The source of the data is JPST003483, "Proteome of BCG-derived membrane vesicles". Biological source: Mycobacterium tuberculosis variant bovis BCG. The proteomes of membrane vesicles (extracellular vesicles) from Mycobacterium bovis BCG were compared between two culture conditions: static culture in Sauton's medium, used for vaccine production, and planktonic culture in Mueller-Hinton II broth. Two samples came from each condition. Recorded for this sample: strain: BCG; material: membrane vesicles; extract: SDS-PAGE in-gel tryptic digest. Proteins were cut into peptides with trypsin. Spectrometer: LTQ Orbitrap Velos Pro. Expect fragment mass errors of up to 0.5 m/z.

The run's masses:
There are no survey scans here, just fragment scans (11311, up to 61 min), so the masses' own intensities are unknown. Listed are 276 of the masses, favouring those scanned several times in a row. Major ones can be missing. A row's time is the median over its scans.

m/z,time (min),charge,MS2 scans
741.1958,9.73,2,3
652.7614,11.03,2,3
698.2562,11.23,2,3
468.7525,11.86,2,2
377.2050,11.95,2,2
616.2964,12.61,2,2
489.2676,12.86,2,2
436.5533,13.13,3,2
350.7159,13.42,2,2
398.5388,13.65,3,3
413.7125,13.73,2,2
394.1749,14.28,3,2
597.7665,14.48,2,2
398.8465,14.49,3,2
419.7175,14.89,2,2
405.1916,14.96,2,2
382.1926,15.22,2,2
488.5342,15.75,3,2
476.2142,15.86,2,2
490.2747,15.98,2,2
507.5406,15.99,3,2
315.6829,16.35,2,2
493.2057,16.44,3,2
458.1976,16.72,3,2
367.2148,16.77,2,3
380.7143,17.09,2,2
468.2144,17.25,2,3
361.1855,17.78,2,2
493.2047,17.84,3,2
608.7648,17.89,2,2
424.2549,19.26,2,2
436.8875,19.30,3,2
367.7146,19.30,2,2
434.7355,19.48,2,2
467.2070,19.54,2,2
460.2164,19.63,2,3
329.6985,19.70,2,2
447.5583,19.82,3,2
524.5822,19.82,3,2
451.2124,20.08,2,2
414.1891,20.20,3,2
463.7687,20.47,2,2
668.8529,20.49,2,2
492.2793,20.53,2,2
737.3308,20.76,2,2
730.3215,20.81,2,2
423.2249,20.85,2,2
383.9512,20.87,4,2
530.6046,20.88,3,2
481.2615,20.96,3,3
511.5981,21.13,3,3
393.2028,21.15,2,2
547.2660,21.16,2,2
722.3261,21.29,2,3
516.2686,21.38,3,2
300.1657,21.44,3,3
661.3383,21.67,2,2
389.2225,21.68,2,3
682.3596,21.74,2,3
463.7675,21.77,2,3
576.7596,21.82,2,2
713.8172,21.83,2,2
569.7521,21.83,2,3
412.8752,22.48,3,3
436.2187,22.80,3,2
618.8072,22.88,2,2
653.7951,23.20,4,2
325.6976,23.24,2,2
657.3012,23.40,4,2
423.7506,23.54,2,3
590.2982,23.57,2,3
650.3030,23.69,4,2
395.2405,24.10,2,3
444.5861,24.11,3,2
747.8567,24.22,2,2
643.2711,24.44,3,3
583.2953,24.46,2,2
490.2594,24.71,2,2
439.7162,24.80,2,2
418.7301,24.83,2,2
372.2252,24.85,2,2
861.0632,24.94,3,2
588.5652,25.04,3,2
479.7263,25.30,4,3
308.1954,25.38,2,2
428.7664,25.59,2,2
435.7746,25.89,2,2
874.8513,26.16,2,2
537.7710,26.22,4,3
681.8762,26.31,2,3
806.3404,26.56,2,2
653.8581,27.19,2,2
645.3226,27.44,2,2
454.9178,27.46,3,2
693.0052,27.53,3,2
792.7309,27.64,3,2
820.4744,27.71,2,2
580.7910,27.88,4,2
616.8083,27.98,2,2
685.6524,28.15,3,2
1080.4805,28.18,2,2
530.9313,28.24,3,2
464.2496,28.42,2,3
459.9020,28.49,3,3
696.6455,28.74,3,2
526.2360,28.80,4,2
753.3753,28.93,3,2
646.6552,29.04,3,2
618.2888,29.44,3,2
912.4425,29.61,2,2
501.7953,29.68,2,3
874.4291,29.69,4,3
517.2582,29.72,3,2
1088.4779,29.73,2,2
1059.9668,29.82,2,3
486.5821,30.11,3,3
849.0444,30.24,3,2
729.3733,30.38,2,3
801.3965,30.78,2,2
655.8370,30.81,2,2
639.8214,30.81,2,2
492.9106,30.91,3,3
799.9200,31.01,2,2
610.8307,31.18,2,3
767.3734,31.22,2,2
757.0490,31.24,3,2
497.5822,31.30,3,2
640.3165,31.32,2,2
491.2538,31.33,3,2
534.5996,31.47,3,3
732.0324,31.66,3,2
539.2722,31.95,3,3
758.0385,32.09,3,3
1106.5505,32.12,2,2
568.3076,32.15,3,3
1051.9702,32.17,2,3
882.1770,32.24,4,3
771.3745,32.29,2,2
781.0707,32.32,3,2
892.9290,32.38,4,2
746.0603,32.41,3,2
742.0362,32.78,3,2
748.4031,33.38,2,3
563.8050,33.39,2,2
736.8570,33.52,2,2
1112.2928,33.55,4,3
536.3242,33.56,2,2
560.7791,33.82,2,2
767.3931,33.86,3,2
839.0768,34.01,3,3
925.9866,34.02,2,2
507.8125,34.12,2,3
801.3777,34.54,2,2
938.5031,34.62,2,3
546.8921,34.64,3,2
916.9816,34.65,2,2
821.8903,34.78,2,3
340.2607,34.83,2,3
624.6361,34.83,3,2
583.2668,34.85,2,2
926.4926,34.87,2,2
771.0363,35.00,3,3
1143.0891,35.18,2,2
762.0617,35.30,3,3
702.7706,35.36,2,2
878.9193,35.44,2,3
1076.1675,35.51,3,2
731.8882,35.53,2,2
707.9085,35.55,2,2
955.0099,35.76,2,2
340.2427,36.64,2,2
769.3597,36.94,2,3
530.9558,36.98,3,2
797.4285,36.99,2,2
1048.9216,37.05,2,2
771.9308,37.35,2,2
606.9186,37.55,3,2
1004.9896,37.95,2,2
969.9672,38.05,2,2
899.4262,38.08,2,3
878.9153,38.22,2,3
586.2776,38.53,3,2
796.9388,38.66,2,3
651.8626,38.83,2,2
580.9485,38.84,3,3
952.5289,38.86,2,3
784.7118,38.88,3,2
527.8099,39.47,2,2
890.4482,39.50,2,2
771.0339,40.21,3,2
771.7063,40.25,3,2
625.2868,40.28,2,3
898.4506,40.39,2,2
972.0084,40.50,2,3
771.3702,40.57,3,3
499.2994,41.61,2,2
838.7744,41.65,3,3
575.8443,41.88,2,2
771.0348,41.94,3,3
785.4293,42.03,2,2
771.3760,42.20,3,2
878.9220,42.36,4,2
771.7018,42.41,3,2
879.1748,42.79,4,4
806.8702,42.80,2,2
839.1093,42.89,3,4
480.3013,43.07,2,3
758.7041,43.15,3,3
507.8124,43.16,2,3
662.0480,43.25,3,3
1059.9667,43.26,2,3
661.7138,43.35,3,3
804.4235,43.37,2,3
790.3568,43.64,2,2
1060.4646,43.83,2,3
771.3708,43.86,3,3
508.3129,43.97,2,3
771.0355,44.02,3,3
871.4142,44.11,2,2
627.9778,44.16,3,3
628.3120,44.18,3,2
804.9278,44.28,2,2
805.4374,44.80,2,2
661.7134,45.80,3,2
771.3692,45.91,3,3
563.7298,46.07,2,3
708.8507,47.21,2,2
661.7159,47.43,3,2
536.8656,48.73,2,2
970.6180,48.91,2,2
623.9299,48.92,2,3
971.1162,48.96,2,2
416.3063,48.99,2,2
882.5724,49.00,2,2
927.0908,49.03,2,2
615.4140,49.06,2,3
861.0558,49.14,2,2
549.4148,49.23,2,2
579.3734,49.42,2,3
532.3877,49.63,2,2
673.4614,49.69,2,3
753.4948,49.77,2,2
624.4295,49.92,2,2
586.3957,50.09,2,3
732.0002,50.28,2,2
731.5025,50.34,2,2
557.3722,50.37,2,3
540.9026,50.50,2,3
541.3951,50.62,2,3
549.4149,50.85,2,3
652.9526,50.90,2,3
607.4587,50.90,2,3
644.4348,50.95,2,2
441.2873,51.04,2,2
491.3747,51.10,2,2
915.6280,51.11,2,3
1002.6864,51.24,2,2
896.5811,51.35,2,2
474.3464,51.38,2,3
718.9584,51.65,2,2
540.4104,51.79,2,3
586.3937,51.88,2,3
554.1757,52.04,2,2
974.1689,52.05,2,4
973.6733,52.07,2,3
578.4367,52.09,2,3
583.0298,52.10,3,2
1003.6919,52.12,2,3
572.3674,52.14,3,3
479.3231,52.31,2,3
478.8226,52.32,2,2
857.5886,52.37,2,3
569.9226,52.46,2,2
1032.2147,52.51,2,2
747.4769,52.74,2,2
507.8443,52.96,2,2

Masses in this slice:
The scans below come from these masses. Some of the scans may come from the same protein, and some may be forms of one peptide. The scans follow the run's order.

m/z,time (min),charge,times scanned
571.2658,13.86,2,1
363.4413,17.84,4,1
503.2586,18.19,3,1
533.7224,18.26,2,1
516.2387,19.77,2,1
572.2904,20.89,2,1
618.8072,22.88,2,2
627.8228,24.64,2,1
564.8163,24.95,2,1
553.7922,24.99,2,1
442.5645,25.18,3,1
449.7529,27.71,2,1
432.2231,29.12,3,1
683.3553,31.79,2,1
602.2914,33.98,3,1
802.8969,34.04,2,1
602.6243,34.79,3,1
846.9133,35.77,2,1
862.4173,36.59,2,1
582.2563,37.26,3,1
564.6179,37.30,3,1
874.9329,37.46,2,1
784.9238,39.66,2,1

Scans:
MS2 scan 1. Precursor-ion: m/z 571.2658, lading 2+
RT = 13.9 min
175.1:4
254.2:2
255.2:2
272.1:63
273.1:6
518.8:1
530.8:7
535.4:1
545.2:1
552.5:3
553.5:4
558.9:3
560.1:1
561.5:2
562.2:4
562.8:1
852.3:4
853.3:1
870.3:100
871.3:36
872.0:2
What each peak is:
m/z 175.1: y1
m/z 272.1: y2
m/z 870.3: b9
m/z 255.2: y2-NH3
m/z 852.3: b9-H2O
m/z 562.2: parent-H2O 2+
m/z 853.3: b9-H2O M+1
m/z 871.3: b9 M+1
Candidate peptides:
#1 TGTAEHGTDPR (0.80)
Source protein: Peptidoglycan D,D-transpeptidase PbpA (pbpA, P9WKD1), if the peptide is right

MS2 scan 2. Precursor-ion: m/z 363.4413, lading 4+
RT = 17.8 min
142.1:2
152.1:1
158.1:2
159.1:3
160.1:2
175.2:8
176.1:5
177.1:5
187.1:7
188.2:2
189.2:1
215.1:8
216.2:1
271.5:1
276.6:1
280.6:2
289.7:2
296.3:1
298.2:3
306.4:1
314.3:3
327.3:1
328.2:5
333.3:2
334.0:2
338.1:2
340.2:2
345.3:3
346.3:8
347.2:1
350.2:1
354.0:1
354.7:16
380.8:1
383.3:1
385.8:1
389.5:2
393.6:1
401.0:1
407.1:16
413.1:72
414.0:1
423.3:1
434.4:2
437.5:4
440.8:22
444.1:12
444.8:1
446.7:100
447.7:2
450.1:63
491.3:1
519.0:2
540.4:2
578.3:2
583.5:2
What each peak is:
m/z 175.2: y1
m/z 434.4: y4
m/z 450.1: y9 2+
m/z 519.0: y10 2+
m/z 583.5: y11 2+
m/z 413.1: y12 3+
m/z 446.7: y13 3+
m/z 215.1: b2
m/z 333.3: b6 2+
m/z 437.5: b8 2+
m/z 407.1: y12-H2O 3+
m/z 440.8: y13-H2O 3+
m/z 187.1: a2
Candidate peptides:
#1 LTAEHLAHSGSTAR (0.99)
Source protein: Trans-acting enoyl reductase (Rv2953, P9WGV5)

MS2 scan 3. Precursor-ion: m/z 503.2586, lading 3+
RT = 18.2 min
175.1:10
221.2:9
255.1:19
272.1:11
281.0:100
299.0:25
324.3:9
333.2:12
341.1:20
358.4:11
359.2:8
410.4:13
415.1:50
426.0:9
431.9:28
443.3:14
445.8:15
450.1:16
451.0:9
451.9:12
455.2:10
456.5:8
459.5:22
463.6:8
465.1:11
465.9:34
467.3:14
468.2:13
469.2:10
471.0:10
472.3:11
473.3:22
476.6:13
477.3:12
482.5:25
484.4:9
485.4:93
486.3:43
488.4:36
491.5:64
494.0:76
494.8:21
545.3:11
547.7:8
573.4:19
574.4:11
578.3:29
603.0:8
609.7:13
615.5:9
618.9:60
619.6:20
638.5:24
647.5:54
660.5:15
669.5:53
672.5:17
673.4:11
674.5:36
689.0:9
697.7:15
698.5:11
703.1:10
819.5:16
Compared with scan 2, the neutral mass is about 57.02 Da heavier. The peaks in common include that scan's y1. Shifted by that mass, divided by the ion's charge: scan 2's b2 to 272.1, b8 2+ to 465.9, y4 to 491.5 (y5 here).
What each peak is:
m/z 175.1: y1
m/z 491.5: y5
m/z 578.3: y6
m/z 358.4: y7 2+
m/z 618.9: y12 2+
m/z 669.5: y13 2+
m/z 272.1: b2
m/z 472.3: b4
m/z 465.9: b8 2+
m/z 473.3: y5-H2O
Candidate peptides:
#1 (cam)-LTAEHLAHSGSTAR (0.65)
Source protein: Trans-acting enoyl reductase (Rv2953, P9WGV5), if the peptide is right

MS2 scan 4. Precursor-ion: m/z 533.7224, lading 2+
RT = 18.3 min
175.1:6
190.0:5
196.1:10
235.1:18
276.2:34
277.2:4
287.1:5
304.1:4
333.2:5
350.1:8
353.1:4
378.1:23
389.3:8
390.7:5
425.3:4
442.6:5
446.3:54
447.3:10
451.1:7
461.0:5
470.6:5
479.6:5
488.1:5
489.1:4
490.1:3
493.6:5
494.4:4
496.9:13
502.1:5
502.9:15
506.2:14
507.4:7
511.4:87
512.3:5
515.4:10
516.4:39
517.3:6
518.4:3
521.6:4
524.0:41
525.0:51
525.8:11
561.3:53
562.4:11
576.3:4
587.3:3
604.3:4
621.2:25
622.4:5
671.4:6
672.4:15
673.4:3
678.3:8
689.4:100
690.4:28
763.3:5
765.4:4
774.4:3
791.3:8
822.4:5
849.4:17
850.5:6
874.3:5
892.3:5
What each peak is: no assignments
Candidate peptides: unknown

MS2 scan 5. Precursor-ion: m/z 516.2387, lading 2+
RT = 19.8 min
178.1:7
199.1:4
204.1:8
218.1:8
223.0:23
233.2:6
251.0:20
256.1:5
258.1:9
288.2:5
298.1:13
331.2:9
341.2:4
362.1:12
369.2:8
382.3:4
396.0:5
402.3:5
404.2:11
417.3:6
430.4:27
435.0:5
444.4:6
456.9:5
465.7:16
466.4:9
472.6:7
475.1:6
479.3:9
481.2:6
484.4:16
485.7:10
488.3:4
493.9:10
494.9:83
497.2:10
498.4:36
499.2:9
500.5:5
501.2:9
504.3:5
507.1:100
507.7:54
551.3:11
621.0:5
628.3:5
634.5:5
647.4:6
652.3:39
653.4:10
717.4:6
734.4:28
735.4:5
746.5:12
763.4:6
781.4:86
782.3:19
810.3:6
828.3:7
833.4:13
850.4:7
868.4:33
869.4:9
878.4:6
What each peak is:
m/z 204.1: y2
m/z 404.2: y4
m/z 551.3: y5
m/z 652.3: y6
m/z 781.4: y7
m/z 868.4: y8
m/z 251.0: b2
m/z 481.2: b4
m/z 628.3: b5
m/z 828.3: b7
m/z 763.4: y7-H2O
m/z 850.4: y8-H2O
m/z 233.2: b2-H2O
m/z 362.1: b3-H2O
m/z 810.3: b7-H2O
m/z 223.0: a2
m/z 507.1: parent-H2O 2+
m/z 653.4: y6 M+1
m/z 782.3: y7 M+1
m/z 869.4: y8 M+1
Candidate peptides:
#1 YSETM(ox)SLGK (0.99)
Source protein: Trans-acting enoyl reductase (Rv2953, P9WGV5)

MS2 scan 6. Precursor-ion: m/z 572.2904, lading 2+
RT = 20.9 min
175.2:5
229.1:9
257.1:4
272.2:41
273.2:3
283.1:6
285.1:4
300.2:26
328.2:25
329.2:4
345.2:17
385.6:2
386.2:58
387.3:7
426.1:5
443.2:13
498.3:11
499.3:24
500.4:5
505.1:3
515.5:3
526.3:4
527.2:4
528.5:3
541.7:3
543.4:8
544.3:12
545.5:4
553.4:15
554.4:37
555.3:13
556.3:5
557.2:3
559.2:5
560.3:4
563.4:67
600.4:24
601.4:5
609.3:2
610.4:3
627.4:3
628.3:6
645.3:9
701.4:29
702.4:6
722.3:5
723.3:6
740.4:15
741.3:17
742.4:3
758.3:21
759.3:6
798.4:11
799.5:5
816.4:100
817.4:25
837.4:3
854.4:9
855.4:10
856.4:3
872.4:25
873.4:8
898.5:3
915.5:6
What each peak is:
m/z 175.2: y1
m/z 272.2: y2
m/z 386.2: y3
m/z 499.3: y4
m/z 600.4: y5
m/z 701.4: y6
m/z 816.4: y7
m/z 915.5: y8
m/z 229.1: b3
m/z 328.2: b4
m/z 443.2: b5
m/z 544.3: b6
m/z 645.3: b7
m/z 758.3: b8
m/z 872.4: b9
m/z 798.4: y7-H2O
m/z 898.5: y8-NH3
m/z 426.1: b5-NH3
m/z 526.3: b6-H2O
m/z 527.2: b6-NH3
m/z 627.4: b7-H2O
m/z 628.3: b7-NH3
m/z 740.4: b8-H2O
m/z 741.3: b8-NH3
m/z 854.4: b9-H2O
m/z 855.4: b9-NH3
m/z 300.2: a4
m/z 563.4: parent-H2O 2+
m/z 387.3: y3 M+1
m/z 500.4: y4 M+1
m/z 601.4: y5 M+1
m/z 702.4: y6 M+1
m/z 742.4: b8-NH3 M+1
m/z 759.3: b8 M+1
m/z 799.5: y7-H2O M+1
m/z 817.4: y7 M+1
m/z 856.4: b9-NH3 M+1
m/z 873.4: b9 M+1
Candidate peptides:
#1 GGNVDTTINPR (0.99)
Source protein: Peptidoglycan D,D-transpeptidase PbpA (pbpA, P9WKD1)

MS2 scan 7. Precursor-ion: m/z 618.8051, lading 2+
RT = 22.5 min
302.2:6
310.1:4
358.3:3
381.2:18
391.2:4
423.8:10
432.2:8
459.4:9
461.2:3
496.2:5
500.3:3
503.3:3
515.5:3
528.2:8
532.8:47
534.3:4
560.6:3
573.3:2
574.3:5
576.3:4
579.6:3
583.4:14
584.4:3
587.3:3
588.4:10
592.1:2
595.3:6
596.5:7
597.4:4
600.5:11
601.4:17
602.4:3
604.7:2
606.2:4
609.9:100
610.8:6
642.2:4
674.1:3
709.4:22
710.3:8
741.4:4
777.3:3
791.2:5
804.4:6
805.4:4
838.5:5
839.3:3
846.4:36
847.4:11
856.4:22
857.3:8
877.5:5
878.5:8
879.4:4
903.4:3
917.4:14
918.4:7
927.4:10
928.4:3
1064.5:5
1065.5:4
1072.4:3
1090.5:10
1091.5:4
What each peak is:
m/z 310.1: y2
m/z 381.2: y3
m/z 496.2: y4
m/z 595.3: y5
m/z 709.4: y6
m/z 846.4: y7
m/z 423.8: y7 2+
m/z 917.4: y8
m/z 459.4: y8 2+
m/z 1064.5: y9
m/z 532.8: y9 2+
m/z 583.4: y10 2+
m/z 391.2: b4
m/z 528.2: b5
m/z 642.2: b6
m/z 741.4: b7
m/z 856.4: b8
m/z 927.4: b9
m/z 1090.5: b10
m/z 302.2: b3-H2O
m/z 1072.4: b10-H2O
m/z 609.9: parent-H2O 2+
m/z 710.3: y6 M+1
m/z 847.4: y7 M+1
m/z 857.3: b8 M+1
m/z 918.4: y8 M+1
m/z 928.4: b9 M+1
m/z 1065.5: y9 M+1
m/z 1091.5: b10 M+1
Candidate peptides:
#1 ATFAHNVDAYK (0.99)
Source protein: Trans-acting enoyl reductase (Rv2953, P9WGV5)

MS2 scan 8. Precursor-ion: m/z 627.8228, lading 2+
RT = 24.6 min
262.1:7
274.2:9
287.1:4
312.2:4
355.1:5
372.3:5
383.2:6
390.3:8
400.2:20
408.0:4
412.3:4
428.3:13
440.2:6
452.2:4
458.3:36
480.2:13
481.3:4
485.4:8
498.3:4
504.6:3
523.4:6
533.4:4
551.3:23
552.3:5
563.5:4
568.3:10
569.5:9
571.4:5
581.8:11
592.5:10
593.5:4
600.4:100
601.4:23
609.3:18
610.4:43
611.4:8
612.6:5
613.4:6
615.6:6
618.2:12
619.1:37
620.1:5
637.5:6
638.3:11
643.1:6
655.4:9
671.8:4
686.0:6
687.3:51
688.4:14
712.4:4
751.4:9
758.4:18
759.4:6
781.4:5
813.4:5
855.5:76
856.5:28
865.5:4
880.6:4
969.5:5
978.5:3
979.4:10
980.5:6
What each peak is:
m/z 390.3: y3
m/z 600.4: y5
m/z 687.3: y6
m/z 758.4: y7
m/z 855.5: y8
m/z 428.3: y8 2+
m/z 969.5: y9
m/z 571.4: y11 2+
m/z 400.2: b4
m/z 568.3: b6
m/z 655.4: b7
m/z 865.5: b9
m/z 383.2: b4-NH3
m/z 480.2: b5-NH3
m/z 551.3: b6-NH3
m/z 638.3: b7-NH3
m/z 619.1: parent-H2O 2+
m/z 481.3: b5-NH3 M+1
m/z 552.3: b6-NH3 M+1
m/z 601.4: y5 M+1
m/z 688.4: y6 M+1
m/z 759.4: y7 M+1
m/z 856.5: y8 M+1
Candidate peptides:
#1 LGDNPASPLTNR (0.99)
Source protein: Peptidoglycan D,D-transpeptidase PbpA (pbpA, P9WKD1)

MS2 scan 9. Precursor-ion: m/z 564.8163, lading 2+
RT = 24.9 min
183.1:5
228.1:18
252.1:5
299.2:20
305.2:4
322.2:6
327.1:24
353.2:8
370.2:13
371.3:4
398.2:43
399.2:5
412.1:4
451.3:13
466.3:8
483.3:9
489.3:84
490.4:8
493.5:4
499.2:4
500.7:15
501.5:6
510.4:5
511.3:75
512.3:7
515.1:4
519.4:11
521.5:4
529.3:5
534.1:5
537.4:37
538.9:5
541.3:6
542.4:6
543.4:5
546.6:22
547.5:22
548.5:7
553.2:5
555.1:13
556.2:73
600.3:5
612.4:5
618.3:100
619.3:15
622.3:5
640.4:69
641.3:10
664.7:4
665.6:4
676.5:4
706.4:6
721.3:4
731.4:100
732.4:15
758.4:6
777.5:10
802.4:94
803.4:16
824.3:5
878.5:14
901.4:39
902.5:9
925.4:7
What each peak is:
m/z 305.2: y3
m/z 489.3: y5
m/z 618.3: y6
m/z 731.4: y7
m/z 802.4: y8
m/z 901.4: y9
m/z 451.3: y9 2+
m/z 500.7: y10 2+
m/z 228.1: b3
m/z 327.1: b4
m/z 398.2: b5
m/z 511.3: b6
m/z 640.4: b7
m/z 824.3: b9
m/z 925.4: b10
m/z 600.3: y6-H2O
m/z 622.3: b7-H2O
m/z 299.2: a4
m/z 370.2: a5
m/z 483.3: a6
m/z 612.4: a7
m/z 556.2: parent-H2O 2+
m/z 399.2: b5 M+1
m/z 490.4: y5 M+1
m/z 512.3: b6 M+1
m/z 619.3: y6 M+1
m/z 641.3: b7 M+1
m/z 732.4: y7 M+1
m/z 803.4: y8 M+1
m/z 902.5: y9 M+1
Candidate peptides:
#1 GAVVALEPSTGK (0.99)
Source protein: Peptidoglycan D,D-transpeptidase PbpA (pbpA, P9WKD1)

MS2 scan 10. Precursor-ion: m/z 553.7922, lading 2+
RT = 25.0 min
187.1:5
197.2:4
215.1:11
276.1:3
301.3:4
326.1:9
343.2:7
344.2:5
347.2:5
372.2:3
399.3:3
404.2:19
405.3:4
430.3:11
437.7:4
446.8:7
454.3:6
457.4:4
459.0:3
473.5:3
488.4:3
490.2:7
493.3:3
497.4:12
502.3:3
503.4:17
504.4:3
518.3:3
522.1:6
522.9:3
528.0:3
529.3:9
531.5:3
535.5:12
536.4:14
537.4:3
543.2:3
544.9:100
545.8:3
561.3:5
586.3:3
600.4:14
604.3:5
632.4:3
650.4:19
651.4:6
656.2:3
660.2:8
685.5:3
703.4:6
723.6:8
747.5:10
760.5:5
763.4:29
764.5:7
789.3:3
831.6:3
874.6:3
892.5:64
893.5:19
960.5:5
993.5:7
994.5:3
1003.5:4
What each peak is:
m/z 276.1: y2
m/z 347.2: y3
m/z 404.2: y4
m/z 503.4: y5
m/z 650.4: y6
m/z 763.4: y7
m/z 892.5: y8
m/z 993.5: y9
m/z 497.4: y9 2+
m/z 215.1: b2
m/z 457.4: b4
m/z 604.3: b5
m/z 703.4: b6
m/z 760.5: b7
m/z 831.6: b8
m/z 960.5: b9
m/z 632.4: y6-H2O
m/z 874.6: y8-H2O
m/z 197.2: b2-H2O
m/z 326.1: b3-H2O
m/z 586.3: b5-H2O
m/z 685.5: b6-H2O
m/z 187.1: a2
m/z 544.9: parent-H2O 2+
m/z 405.3: y4 M+1
m/z 504.4: y5 M+1
m/z 651.4: y6 M+1
m/z 764.5: y7 M+1
m/z 893.5: y8 M+1
m/z 994.5: y9 M+1
Candidate peptides:
#1 LTELM(ox)VGAEK (0.99)
Source protein: Peptidoglycan D,D-transpeptidase PbpA (pbpA, P9WKD1)

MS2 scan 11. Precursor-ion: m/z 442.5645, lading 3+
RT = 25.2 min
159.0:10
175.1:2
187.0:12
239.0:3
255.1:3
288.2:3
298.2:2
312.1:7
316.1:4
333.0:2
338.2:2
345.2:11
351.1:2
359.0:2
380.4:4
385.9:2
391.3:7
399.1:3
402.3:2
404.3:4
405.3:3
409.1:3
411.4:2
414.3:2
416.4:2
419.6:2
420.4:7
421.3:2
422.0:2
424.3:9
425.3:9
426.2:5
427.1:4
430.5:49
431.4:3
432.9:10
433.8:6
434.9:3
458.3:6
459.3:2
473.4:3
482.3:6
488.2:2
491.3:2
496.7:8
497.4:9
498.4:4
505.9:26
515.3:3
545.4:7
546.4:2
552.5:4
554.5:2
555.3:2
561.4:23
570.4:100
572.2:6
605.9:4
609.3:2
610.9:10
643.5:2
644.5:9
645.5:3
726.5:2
What each peak is:
m/z 175.1: y1
m/z 345.2: y3
m/z 458.3: y4
m/z 644.5: y6
m/z 505.9: y9 2+
m/z 570.4: y10 2+
m/z 187.0: b2
m/z 316.1: b3
m/z 432.9: y8-H2O 2+
m/z 561.4: y10-H2O 2+
m/z 159.0: a2
m/z 459.3: y4 M+1
m/z 645.5: y6 M+1
Candidate peptides:
#1 DAEQTHVSLGIR (0.99)
Source protein: Polyribonucleotide nucleotidyltransferase (gpsI, A0A655IDY8) (or a close relative)

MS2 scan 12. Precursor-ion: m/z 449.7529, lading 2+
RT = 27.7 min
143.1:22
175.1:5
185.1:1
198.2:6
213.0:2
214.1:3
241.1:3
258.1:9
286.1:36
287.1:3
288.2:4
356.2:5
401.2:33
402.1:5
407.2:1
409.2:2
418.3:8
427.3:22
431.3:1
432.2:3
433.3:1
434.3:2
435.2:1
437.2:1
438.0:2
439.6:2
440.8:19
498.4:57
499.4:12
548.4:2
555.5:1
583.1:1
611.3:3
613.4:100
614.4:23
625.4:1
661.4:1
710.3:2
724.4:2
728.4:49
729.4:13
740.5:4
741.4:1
What each peak is:
m/z 175.1: y1
m/z 288.2: y2
m/z 611.3: b6
m/z 724.4: b7
m/z 401.2: y3 or y7 2+
m/z 440.8: parent-H2O 2+
Candidate peptides:
#1 PDAVDLLR (0.30)
Source protein: PhiRv1 integrase (DKC2_0113, A0AAQ2Z276), if the peptide is right

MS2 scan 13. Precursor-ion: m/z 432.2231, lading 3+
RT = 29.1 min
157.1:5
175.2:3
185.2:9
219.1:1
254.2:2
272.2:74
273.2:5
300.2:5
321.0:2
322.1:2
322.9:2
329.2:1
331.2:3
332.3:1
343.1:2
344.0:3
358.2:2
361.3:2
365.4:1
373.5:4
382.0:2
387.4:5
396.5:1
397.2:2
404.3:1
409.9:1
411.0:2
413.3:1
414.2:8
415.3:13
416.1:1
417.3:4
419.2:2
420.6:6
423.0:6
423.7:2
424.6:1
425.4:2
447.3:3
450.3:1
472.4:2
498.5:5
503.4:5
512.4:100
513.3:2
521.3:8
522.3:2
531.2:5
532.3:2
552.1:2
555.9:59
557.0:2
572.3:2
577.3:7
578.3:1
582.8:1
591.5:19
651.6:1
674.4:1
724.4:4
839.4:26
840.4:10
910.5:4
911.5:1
What each peak is:
m/z 175.2: y1
m/z 272.2: y2
m/z 387.4: y3
m/z 498.5: y8 2+
m/z 555.9: y9 2+
m/z 591.5: y10 2+
m/z 185.2: b2
m/z 300.2: b3
m/z 447.3: b4
m/z 512.4: b9 2+
m/z 503.4: b9-H2O 2+
Candidate peptides:
#1 LADFFTGRDPR (0.95)
Source protein: Peptidoglycan D,D-transpeptidase PbpA (pbpA, P9WKD1)

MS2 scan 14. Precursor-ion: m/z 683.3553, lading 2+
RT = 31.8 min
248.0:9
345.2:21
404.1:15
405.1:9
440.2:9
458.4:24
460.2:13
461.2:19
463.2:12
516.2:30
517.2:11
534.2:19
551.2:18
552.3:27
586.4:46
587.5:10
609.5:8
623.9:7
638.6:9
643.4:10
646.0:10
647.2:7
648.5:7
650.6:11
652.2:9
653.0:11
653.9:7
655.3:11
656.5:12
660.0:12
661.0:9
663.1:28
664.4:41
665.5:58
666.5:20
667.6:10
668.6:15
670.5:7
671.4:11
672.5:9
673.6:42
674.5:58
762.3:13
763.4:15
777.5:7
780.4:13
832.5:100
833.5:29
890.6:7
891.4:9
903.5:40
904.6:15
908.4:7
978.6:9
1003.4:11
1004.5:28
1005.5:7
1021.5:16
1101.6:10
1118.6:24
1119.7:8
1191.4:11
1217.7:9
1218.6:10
What each peak is:
m/z 345.2: y3
m/z 458.4: y4
m/z 586.4: y5
m/z 832.5: y7
m/z 903.5: y8
m/z 1004.5: y9
m/z 1118.6: y10
m/z 248.0: b2
m/z 463.2: b4
m/z 534.2: b5
m/z 780.4: b7
m/z 908.4: b8
m/z 1021.5: b9
m/z 1191.4: b11
m/z 440.2: y4-H2O
m/z 1101.6: y10-NH3
m/z 516.2: b5-H2O
m/z 762.3: b7-H2O
m/z 763.4: b7-NH3
m/z 891.4: b8-NH3
m/z 1003.4: b9-H2O
m/z 674.5: parent-H2O 2+
m/z 587.5: y5 M+1
m/z 833.5: y7 M+1
m/z 904.6: y8 M+1
m/z 1005.5: y9 M+1
m/z 1119.7: y10 M+1
Candidate peptides:
#1 SC(cam)NTAFVQLGIR (0.99)
Source protein: Peptidoglycan D,D-transpeptidase PbpA (pbpA, P9WKD1)

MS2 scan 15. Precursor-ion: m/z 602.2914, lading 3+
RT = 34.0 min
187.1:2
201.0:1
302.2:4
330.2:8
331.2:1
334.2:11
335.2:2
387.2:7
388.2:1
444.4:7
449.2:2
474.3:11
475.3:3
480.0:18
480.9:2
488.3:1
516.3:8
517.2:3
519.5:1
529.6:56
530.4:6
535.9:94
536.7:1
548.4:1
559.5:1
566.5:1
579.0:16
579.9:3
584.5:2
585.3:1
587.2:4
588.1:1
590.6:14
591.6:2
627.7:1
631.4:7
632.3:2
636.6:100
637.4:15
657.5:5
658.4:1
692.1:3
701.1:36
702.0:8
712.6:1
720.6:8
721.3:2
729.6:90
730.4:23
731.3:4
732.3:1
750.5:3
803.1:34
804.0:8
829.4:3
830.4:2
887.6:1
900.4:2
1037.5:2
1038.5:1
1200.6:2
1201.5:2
What each peak is:
m/z 474.3: y4
m/z 587.2: y5
m/z 750.5: y6
m/z 444.4: y7 2+
m/z 480.0: y8 2+
m/z 529.6: y9 2+
m/z 579.0: y10 2+
m/z 636.6: y11 2+
m/z 701.1: y12 2+
m/z 729.6: y13 2+
m/z 803.1: y14 2+
m/z 535.9: y14 3+
m/z 692.1: y12-H2O 2+
m/z 330.2: b3-H2O
m/z 387.2: b4-H2O
m/z 516.3: b5-H2O
m/z 1037.5: b10-H2O
m/z 1200.6: b11-H2O
m/z 657.5: b12-H2O 2+
m/z 388.2: b4-H2O M+1
m/z 475.3: y4 M+1
m/z 517.2: b5-H2O M+1
m/z 588.1: y5 M+1
m/z 1038.5: b10-H2O M+1
m/z 1201.5: b11-H2O M+1
Candidate peptides:
#1 EAFGEDVVAHYLNNAR (0.99)
Source protein: Glutamine synthetase (glnA4, A0A045IFV7)

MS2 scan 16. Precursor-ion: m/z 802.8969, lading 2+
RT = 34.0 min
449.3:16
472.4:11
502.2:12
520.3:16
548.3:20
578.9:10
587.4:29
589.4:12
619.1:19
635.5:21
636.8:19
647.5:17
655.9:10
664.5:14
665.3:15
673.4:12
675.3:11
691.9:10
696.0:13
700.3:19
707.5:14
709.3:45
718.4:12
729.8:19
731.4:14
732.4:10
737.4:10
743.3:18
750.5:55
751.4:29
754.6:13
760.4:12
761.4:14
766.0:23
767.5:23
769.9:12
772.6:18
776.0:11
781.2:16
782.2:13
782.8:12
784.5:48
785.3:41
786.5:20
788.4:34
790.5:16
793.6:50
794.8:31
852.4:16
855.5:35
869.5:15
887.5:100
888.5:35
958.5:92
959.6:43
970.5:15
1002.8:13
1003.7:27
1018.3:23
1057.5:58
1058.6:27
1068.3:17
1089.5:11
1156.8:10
Compared with scan 15, the neutral mass is about 200.07 Da lighter. Shared peaks include scan 15's y5, y6 and y10 2+.
What each peak is:
m/z 587.4: y5
m/z 750.5: y6
m/z 887.5: y7
m/z 958.5: y8
m/z 1057.5: y9
m/z 1156.8: y10
m/z 578.9: y10 2+
m/z 449.3: b4
m/z 548.3: b5
m/z 718.4: b7
m/z 855.5: b8
m/z 520.3: a5
m/z 793.6: parent-H2O 2+
m/z 751.4: y6 M+1
m/z 888.5: y7 M+1
m/z 959.6: y8 M+1
m/z 1058.6: y9 M+1
Candidate peptides:
#1 FGEDVVAHYLNNAR (0.99)
Source protein: Glutamine synthetase (glnA4, A0A045IFV7)

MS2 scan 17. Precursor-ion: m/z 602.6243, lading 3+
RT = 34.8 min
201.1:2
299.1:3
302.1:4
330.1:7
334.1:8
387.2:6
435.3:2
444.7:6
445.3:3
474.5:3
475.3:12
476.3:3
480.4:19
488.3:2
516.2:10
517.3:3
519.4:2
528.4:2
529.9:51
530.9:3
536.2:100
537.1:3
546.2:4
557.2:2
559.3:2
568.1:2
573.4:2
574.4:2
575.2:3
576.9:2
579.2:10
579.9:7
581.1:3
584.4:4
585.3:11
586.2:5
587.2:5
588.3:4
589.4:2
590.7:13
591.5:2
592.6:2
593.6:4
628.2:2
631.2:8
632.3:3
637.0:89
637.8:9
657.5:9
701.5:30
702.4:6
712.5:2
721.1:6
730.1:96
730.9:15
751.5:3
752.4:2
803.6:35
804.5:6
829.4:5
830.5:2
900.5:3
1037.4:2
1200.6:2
Relative to scan 15, this peptide measures about 1.00 Da heavier. Shared peaks include scan 15's y8 2+, y9 2+, y10 2+, y11 2+, y12 2+, y13 2+, y14 2+ and y14 3+.
What each peak is:
m/z 475.3: y4
m/z 751.5: y6
m/z 480.4: y8 2+
m/z 529.9: y9 2+
m/z 579.2: y10 2+
m/z 637.0: y11 2+
m/z 701.5: y12 2+
m/z 730.1: y13 2+
m/z 803.6: y14 2+
m/z 536.2: y14 3+
m/z 201.1: b2
m/z 528.4: b10 2+
m/z 330.1: b3-H2O
m/z 387.2: b4-H2O
m/z 516.2: b5-H2O
m/z 631.2: b6-H2O
m/z 829.4: b8-H2O
m/z 900.5: b9-H2O
m/z 1037.4: b10-H2O
m/z 657.5: b12-H2O 2+
m/z 476.3: y4 M+1
m/z 517.3: b5-H2O M+1
m/z 632.3: b6-H2O M+1
m/z 752.4: y6 M+1
m/z 830.5: b8-H2O M+1
Candidate peptides:
#1 EAFGEDVVAHYLN(deam)NAR (0.55)
#2 EAFGEDVVAHYLNN(deam)AR (0.45)
The fragments leave the site open.
Source protein: Glutamine synthetase (glnA4, A0A045IFV7)

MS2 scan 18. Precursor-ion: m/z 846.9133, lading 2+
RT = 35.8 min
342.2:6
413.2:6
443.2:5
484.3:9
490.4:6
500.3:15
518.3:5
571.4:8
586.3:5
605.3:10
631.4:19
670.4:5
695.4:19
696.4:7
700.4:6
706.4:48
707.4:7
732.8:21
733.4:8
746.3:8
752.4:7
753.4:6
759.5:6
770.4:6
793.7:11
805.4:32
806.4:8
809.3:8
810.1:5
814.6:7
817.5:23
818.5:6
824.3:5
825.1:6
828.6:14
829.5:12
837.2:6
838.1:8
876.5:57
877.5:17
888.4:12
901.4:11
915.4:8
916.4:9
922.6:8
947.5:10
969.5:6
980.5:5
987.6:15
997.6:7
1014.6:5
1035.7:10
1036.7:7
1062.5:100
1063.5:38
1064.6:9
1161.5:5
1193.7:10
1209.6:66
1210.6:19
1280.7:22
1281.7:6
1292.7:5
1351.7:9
What each peak is:
m/z 490.4: y3
m/z 605.3: y4
m/z 706.4: y5
m/z 805.4: y6
m/z 876.5: y7
m/z 947.5: y8
m/z 1062.5: y9
m/z 1209.6: y10
m/z 1280.7: y11
m/z 1351.7: y12
m/z 732.8: y13 2+
m/z 342.2: b3
m/z 413.2: b4
m/z 484.3: b5
m/z 631.4: b6
m/z 746.3: b7
m/z 817.5: b8
m/z 888.4: b9
m/z 987.6: b10
m/z 969.5: b10-H2O
m/z 838.1: parent-H2O 2+
m/z 707.4: y5 M+1
m/z 806.4: y6 M+1
m/z 818.5: b8 M+1
m/z 877.5: y7 M+1
m/z 1063.5: y9 M+1
m/z 1210.6: y10 M+1
m/z 1281.7: y11 M+1
Candidate peptides:
#1 VELAAFN(deam)AAVTDWER (0.99)
Source protein: Glutamine synthetase (glnA4, A0A045IFV7)

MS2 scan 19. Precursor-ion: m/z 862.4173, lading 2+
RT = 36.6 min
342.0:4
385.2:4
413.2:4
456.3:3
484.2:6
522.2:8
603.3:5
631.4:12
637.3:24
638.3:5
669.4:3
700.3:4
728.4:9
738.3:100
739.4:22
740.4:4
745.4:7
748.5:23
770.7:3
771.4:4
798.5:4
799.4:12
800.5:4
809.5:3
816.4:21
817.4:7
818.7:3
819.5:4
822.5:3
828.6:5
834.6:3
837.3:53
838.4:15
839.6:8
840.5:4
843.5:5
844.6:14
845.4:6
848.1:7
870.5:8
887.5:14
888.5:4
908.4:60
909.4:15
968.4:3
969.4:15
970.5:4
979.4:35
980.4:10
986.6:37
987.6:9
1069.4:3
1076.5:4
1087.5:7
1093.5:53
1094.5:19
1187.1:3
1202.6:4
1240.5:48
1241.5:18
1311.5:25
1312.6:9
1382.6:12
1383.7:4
Relative to scan 18, the neutral mass is about 31.01 Da heavier. The peaks in common include that scan's b3, b4, b5 and b6. Moved by the same mass, divided by the ion's charge: that scan's y9 to 1093.5, y10 to 1240.5, y11 to 1311.5, y12 to 1382.6, y13 2+ to 748.5.
What each peak is:
m/z 522.2: y3
m/z 637.3: y4
m/z 738.3: y5
m/z 837.3: y6
m/z 908.4: y7
m/z 979.4: y8
m/z 1093.5: y9
m/z 1240.5: y10
m/z 1311.5: y11
m/z 1382.6: y12
m/z 748.5: y13 2+
m/z 342.0: b3
m/z 413.2: b4
m/z 484.2: b5
m/z 631.4: b6
m/z 745.4: b7
m/z 816.4: b8
m/z 887.5: b9
m/z 986.6: b10
m/z 1087.5: b11
m/z 1202.6: b12
m/z 1076.5: y9-NH3
m/z 728.4: b7-NH3
m/z 798.5: b8-H2O
m/z 799.4: b8-NH3
m/z 870.5: b9-NH3
m/z 968.4: b10-H2O
m/z 969.4: b10-NH3
m/z 385.2: a4
m/z 456.3: a5
m/z 603.3: a6
m/z 638.3: y4 M+1
m/z 739.4: y5 M+1
m/z 800.5: b8-NH3 M+1
m/z 817.4: b8 M+1
m/z 838.4: y6 M+1
m/z 888.5: b9 M+1
m/z 909.4: y7 M+1
m/z 970.5: b10-NH3 M+1
m/z 980.4: y8 M+1
m/z 987.6: b10 M+1
m/z 1094.5: y9 M+1
m/z 1241.5: y10 M+1
m/z 1312.6: y11 M+1
m/z 1383.7: y12 M+1
Candidate peptides:
#1 VELAAFNAAVTDW(diox)ER (0.85)
Source protein: Glutamine synthetase (glnA4, A0A045IFV7)

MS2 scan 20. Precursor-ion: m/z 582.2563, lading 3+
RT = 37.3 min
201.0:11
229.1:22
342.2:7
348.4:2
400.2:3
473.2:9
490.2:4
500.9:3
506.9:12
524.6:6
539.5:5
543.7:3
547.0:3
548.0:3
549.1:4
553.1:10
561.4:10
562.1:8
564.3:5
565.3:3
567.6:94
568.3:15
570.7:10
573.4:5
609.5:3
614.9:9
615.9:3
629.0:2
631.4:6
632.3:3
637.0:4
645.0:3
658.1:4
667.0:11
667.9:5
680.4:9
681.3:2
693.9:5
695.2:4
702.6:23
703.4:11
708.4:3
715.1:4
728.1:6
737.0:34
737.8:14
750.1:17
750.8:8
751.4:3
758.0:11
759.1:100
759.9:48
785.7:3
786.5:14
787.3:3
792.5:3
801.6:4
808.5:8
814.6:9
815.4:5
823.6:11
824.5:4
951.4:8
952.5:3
What each peak is:
m/z 490.2: y3
m/z 667.0: y11 2+
m/z 702.6: y12 2+
m/z 823.6: y14 2+
m/z 229.1: b2
m/z 342.2: b3
m/z 473.2: y3-NH3
m/z 201.0: a2
m/z 759.1: y13 2+ or y5
Candidate peptides:
#1 VELAAFNAAVTDWER with an iron(III) ion in place of three protons (+52.911 Da); the site is not settled (0.90)
Source protein: Glutamine synthetase (glnA4, A0A045IFV7)

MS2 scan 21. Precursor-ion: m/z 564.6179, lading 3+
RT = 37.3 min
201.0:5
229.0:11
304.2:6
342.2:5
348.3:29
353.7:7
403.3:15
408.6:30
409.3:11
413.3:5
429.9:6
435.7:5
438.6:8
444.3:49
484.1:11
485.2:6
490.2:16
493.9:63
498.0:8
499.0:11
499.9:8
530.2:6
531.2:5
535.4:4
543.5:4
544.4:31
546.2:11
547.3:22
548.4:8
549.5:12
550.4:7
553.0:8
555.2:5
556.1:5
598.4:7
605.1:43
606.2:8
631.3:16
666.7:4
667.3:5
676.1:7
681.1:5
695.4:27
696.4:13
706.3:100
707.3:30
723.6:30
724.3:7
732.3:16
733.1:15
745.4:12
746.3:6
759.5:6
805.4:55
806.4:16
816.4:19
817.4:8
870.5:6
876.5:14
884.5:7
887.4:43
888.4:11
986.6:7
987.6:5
Against scan 18, the neutral mass is about 0.98 Da lighter. Recurring here: scan 18's b3, b4, b6, y3, y5, y6, y7 and y13 2+.
What each peak is:
m/z 304.2: y2
m/z 490.2: y3
m/z 706.3: y5
m/z 353.7: y5 2+
m/z 805.4: y6
m/z 403.3: y6 2+
m/z 876.5: y7
m/z 438.6: y7 2+
m/z 732.3: y13 2+
m/z 229.0: b2
m/z 342.2: b3
m/z 413.3: b4
m/z 631.3: b6
m/z 745.4: b7
m/z 816.4: b8
m/z 408.6: b8 2+
m/z 887.4: b9
m/z 444.3: b9 2+
m/z 986.6: b10
m/z 493.9: b10 2+
m/z 544.4: b11 2+
m/z 759.5: b14 2+
m/z 535.4: b11-H2O 2+
m/z 201.0: a2
m/z 605.1: y4 or y10 2+
m/z 707.3: y5 M+1
m/z 746.3: b7 M+1
m/z 806.4: y6 M+1
m/z 817.4: b8 M+1
m/z 888.4: b9 M+1
m/z 987.6: b10 M+1
Candidate peptides:
#1 VELAAFNAAVTDWER (0.99)
Source protein: Glutamine synthetase (glnA4, A0A045IFV7)

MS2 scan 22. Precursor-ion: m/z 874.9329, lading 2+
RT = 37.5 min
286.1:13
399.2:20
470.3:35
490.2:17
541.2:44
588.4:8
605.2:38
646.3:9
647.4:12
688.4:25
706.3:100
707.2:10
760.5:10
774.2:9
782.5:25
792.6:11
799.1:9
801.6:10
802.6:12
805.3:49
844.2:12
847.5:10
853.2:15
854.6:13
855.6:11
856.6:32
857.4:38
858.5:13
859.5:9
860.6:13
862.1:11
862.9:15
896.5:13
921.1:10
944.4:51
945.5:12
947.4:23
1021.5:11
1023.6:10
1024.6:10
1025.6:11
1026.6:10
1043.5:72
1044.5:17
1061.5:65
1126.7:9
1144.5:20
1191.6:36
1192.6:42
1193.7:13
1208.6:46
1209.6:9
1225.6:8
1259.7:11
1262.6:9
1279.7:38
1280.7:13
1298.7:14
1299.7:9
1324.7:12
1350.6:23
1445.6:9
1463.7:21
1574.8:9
Against scan 21, this peptide measures about 57.02 Da heavier. Recurring here: scan 21's y3, y5 and y6. Shifted by that mass: that scan's b2 to 286.1, b3 to 399.2, b4 to 470.3, b6 to 688.4, b9 to 944.4.
What each peak is:
m/z 490.2: y3
m/z 605.2: y4
m/z 706.3: y5
m/z 805.3: y6
m/z 947.4: y8
m/z 1061.5: y9
m/z 1208.6: y10
m/z 1279.7: y11
m/z 1350.6: y12
m/z 1463.7: y13
m/z 286.1: b2
m/z 399.2: b3
m/z 470.3: b4
m/z 541.2: b5
m/z 688.4: b6
m/z 944.4: b9
m/z 1043.5: b10
m/z 1144.5: b11
m/z 1259.7: b12
m/z 1445.6: b13
m/z 1574.8: b14
m/z 1262.6: y11-NH3
m/z 1025.6: b10-H2O
m/z 707.2: y5 M+1
m/z 945.5: b9 M+1
m/z 1044.5: b10 M+1
m/z 1209.6: y10 M+1
m/z 1280.7: y11 M+1
Candidate peptides:
#1 (cam)-VELAAFNAAVTDWER (0.75)
Source protein: Glutamine synthetase (glnA4, A0A045IFV7), if the peptide is right

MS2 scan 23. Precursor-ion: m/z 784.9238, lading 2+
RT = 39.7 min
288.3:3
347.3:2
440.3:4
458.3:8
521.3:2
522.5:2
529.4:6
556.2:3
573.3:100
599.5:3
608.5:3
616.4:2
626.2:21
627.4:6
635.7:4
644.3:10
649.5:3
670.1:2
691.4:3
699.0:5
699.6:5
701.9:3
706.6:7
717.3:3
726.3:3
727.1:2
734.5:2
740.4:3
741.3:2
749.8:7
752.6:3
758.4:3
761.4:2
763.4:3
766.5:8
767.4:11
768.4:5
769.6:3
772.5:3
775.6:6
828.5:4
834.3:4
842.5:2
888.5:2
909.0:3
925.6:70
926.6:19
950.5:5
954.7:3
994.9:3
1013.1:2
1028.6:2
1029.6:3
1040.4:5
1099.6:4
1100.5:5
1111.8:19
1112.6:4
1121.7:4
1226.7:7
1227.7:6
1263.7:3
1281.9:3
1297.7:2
What each peak is:
m/z 288.3: y2
m/z 529.4: y5
m/z 828.5: y8
m/z 925.6: y9
m/z 1111.8: y10
m/z 1226.7: y11
m/z 1297.7: y12
m/z 644.3: b6
m/z 1040.4: b10
m/z 626.2: b6-H2O
m/z 1263.7: b13-H2O
m/z 616.4: a6
m/z 627.4: b6-H2O M+1
m/z 926.6: y9 M+1
m/z 1112.6: y10 M+1
m/z 1227.7: y11 M+1
Candidate peptides:
#1 ATVADWPEGLAAVLR (0.99)
Source protein: Uncharacterized protein Rv0877 (Rv0877, P9WKR3)

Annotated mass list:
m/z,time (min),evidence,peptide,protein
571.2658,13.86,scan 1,TGTAEHGTDPR (uncertain),"pbpA, if the peptide is right"
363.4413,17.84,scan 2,LTAEHLAHSGSTAR,Rv2953
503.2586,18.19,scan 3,(cam)-LTAEHLAHSGSTAR (uncertain),"Rv2953, if the peptide is right"
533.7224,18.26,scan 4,not assigned,-
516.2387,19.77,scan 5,YSETM(ox)SLGK,Rv2953
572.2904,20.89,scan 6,GGNVDTTINPR,pbpA
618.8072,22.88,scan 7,ATFAHNVDAYK,Rv2953
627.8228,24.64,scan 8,LGDNPASPLTNR,pbpA
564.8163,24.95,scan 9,GAVVALEPSTGK,pbpA
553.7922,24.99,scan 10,LTELM(ox)VGAEK,pbpA
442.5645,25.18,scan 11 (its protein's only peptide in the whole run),DAEQTHVSLGIR,gpsI (or a close relative) (rests on one peptide)
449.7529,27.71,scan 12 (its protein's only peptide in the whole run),PDAVDLLR (only a guess),"PhiRv1 integrase (A0AAQ2Z276), if the peptide is right (rests on one peptide)"
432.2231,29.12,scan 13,LADFFTGRDPR,pbpA
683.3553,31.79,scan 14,SC(cam)NTAFVQLGIR,pbpA
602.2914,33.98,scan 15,EAFGEDVVAHYLNNAR,glnA4
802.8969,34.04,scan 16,FGEDVVAHYLNNAR,glnA4
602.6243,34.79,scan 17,EAFGEDVVAHYLN(deam)NAR (site uncertain),glnA4
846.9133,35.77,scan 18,VELAAFN(deam)AAVTDWER,glnA4
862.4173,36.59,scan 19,VELAAFNAAVTDW(diox)ER,glnA4
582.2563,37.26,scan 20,"VELAAFNAAVTDWER plus an iron(III) ion in place of three protons (+52.911 Da), site not determined",glnA4
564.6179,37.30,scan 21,VELAAFNAAVTDWER,glnA4
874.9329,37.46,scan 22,(cam)-VELAAFNAAVTDWER (uncertain),"glnA4, if the peptide is right"
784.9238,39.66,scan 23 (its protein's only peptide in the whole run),ATVADWPEGLAAVLR,Rv0877 (rests on one peptide)

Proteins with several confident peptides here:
- Scans 2, 5 and 7: 3 peptides of Trans-acting enoyl reductase (Rv2953, P9WGV5). These scans cover residues 22-35, 275-283 and 354-364 of its 418 residues. Scan 3 may belong here too.
- Scans 6, 8, 9, 10, 13 and 14: 6 peptides of Peptidoglycan D,D-transpeptidase PbpA (pbpA, P9WKD1). These scans cover residues 120-141, 160-171, 201-212, 281-292 and 399-408 of its 491 residues. Scan 1 may belong here too.
- Scans 15, 16, 17, 18, 19, 20 and 21: 3 peptides of Glutamine synthetase (glnA4, A0A045IFV7). These scans cover residues 420-450 of its 457 residues. Scan 22 may belong here too.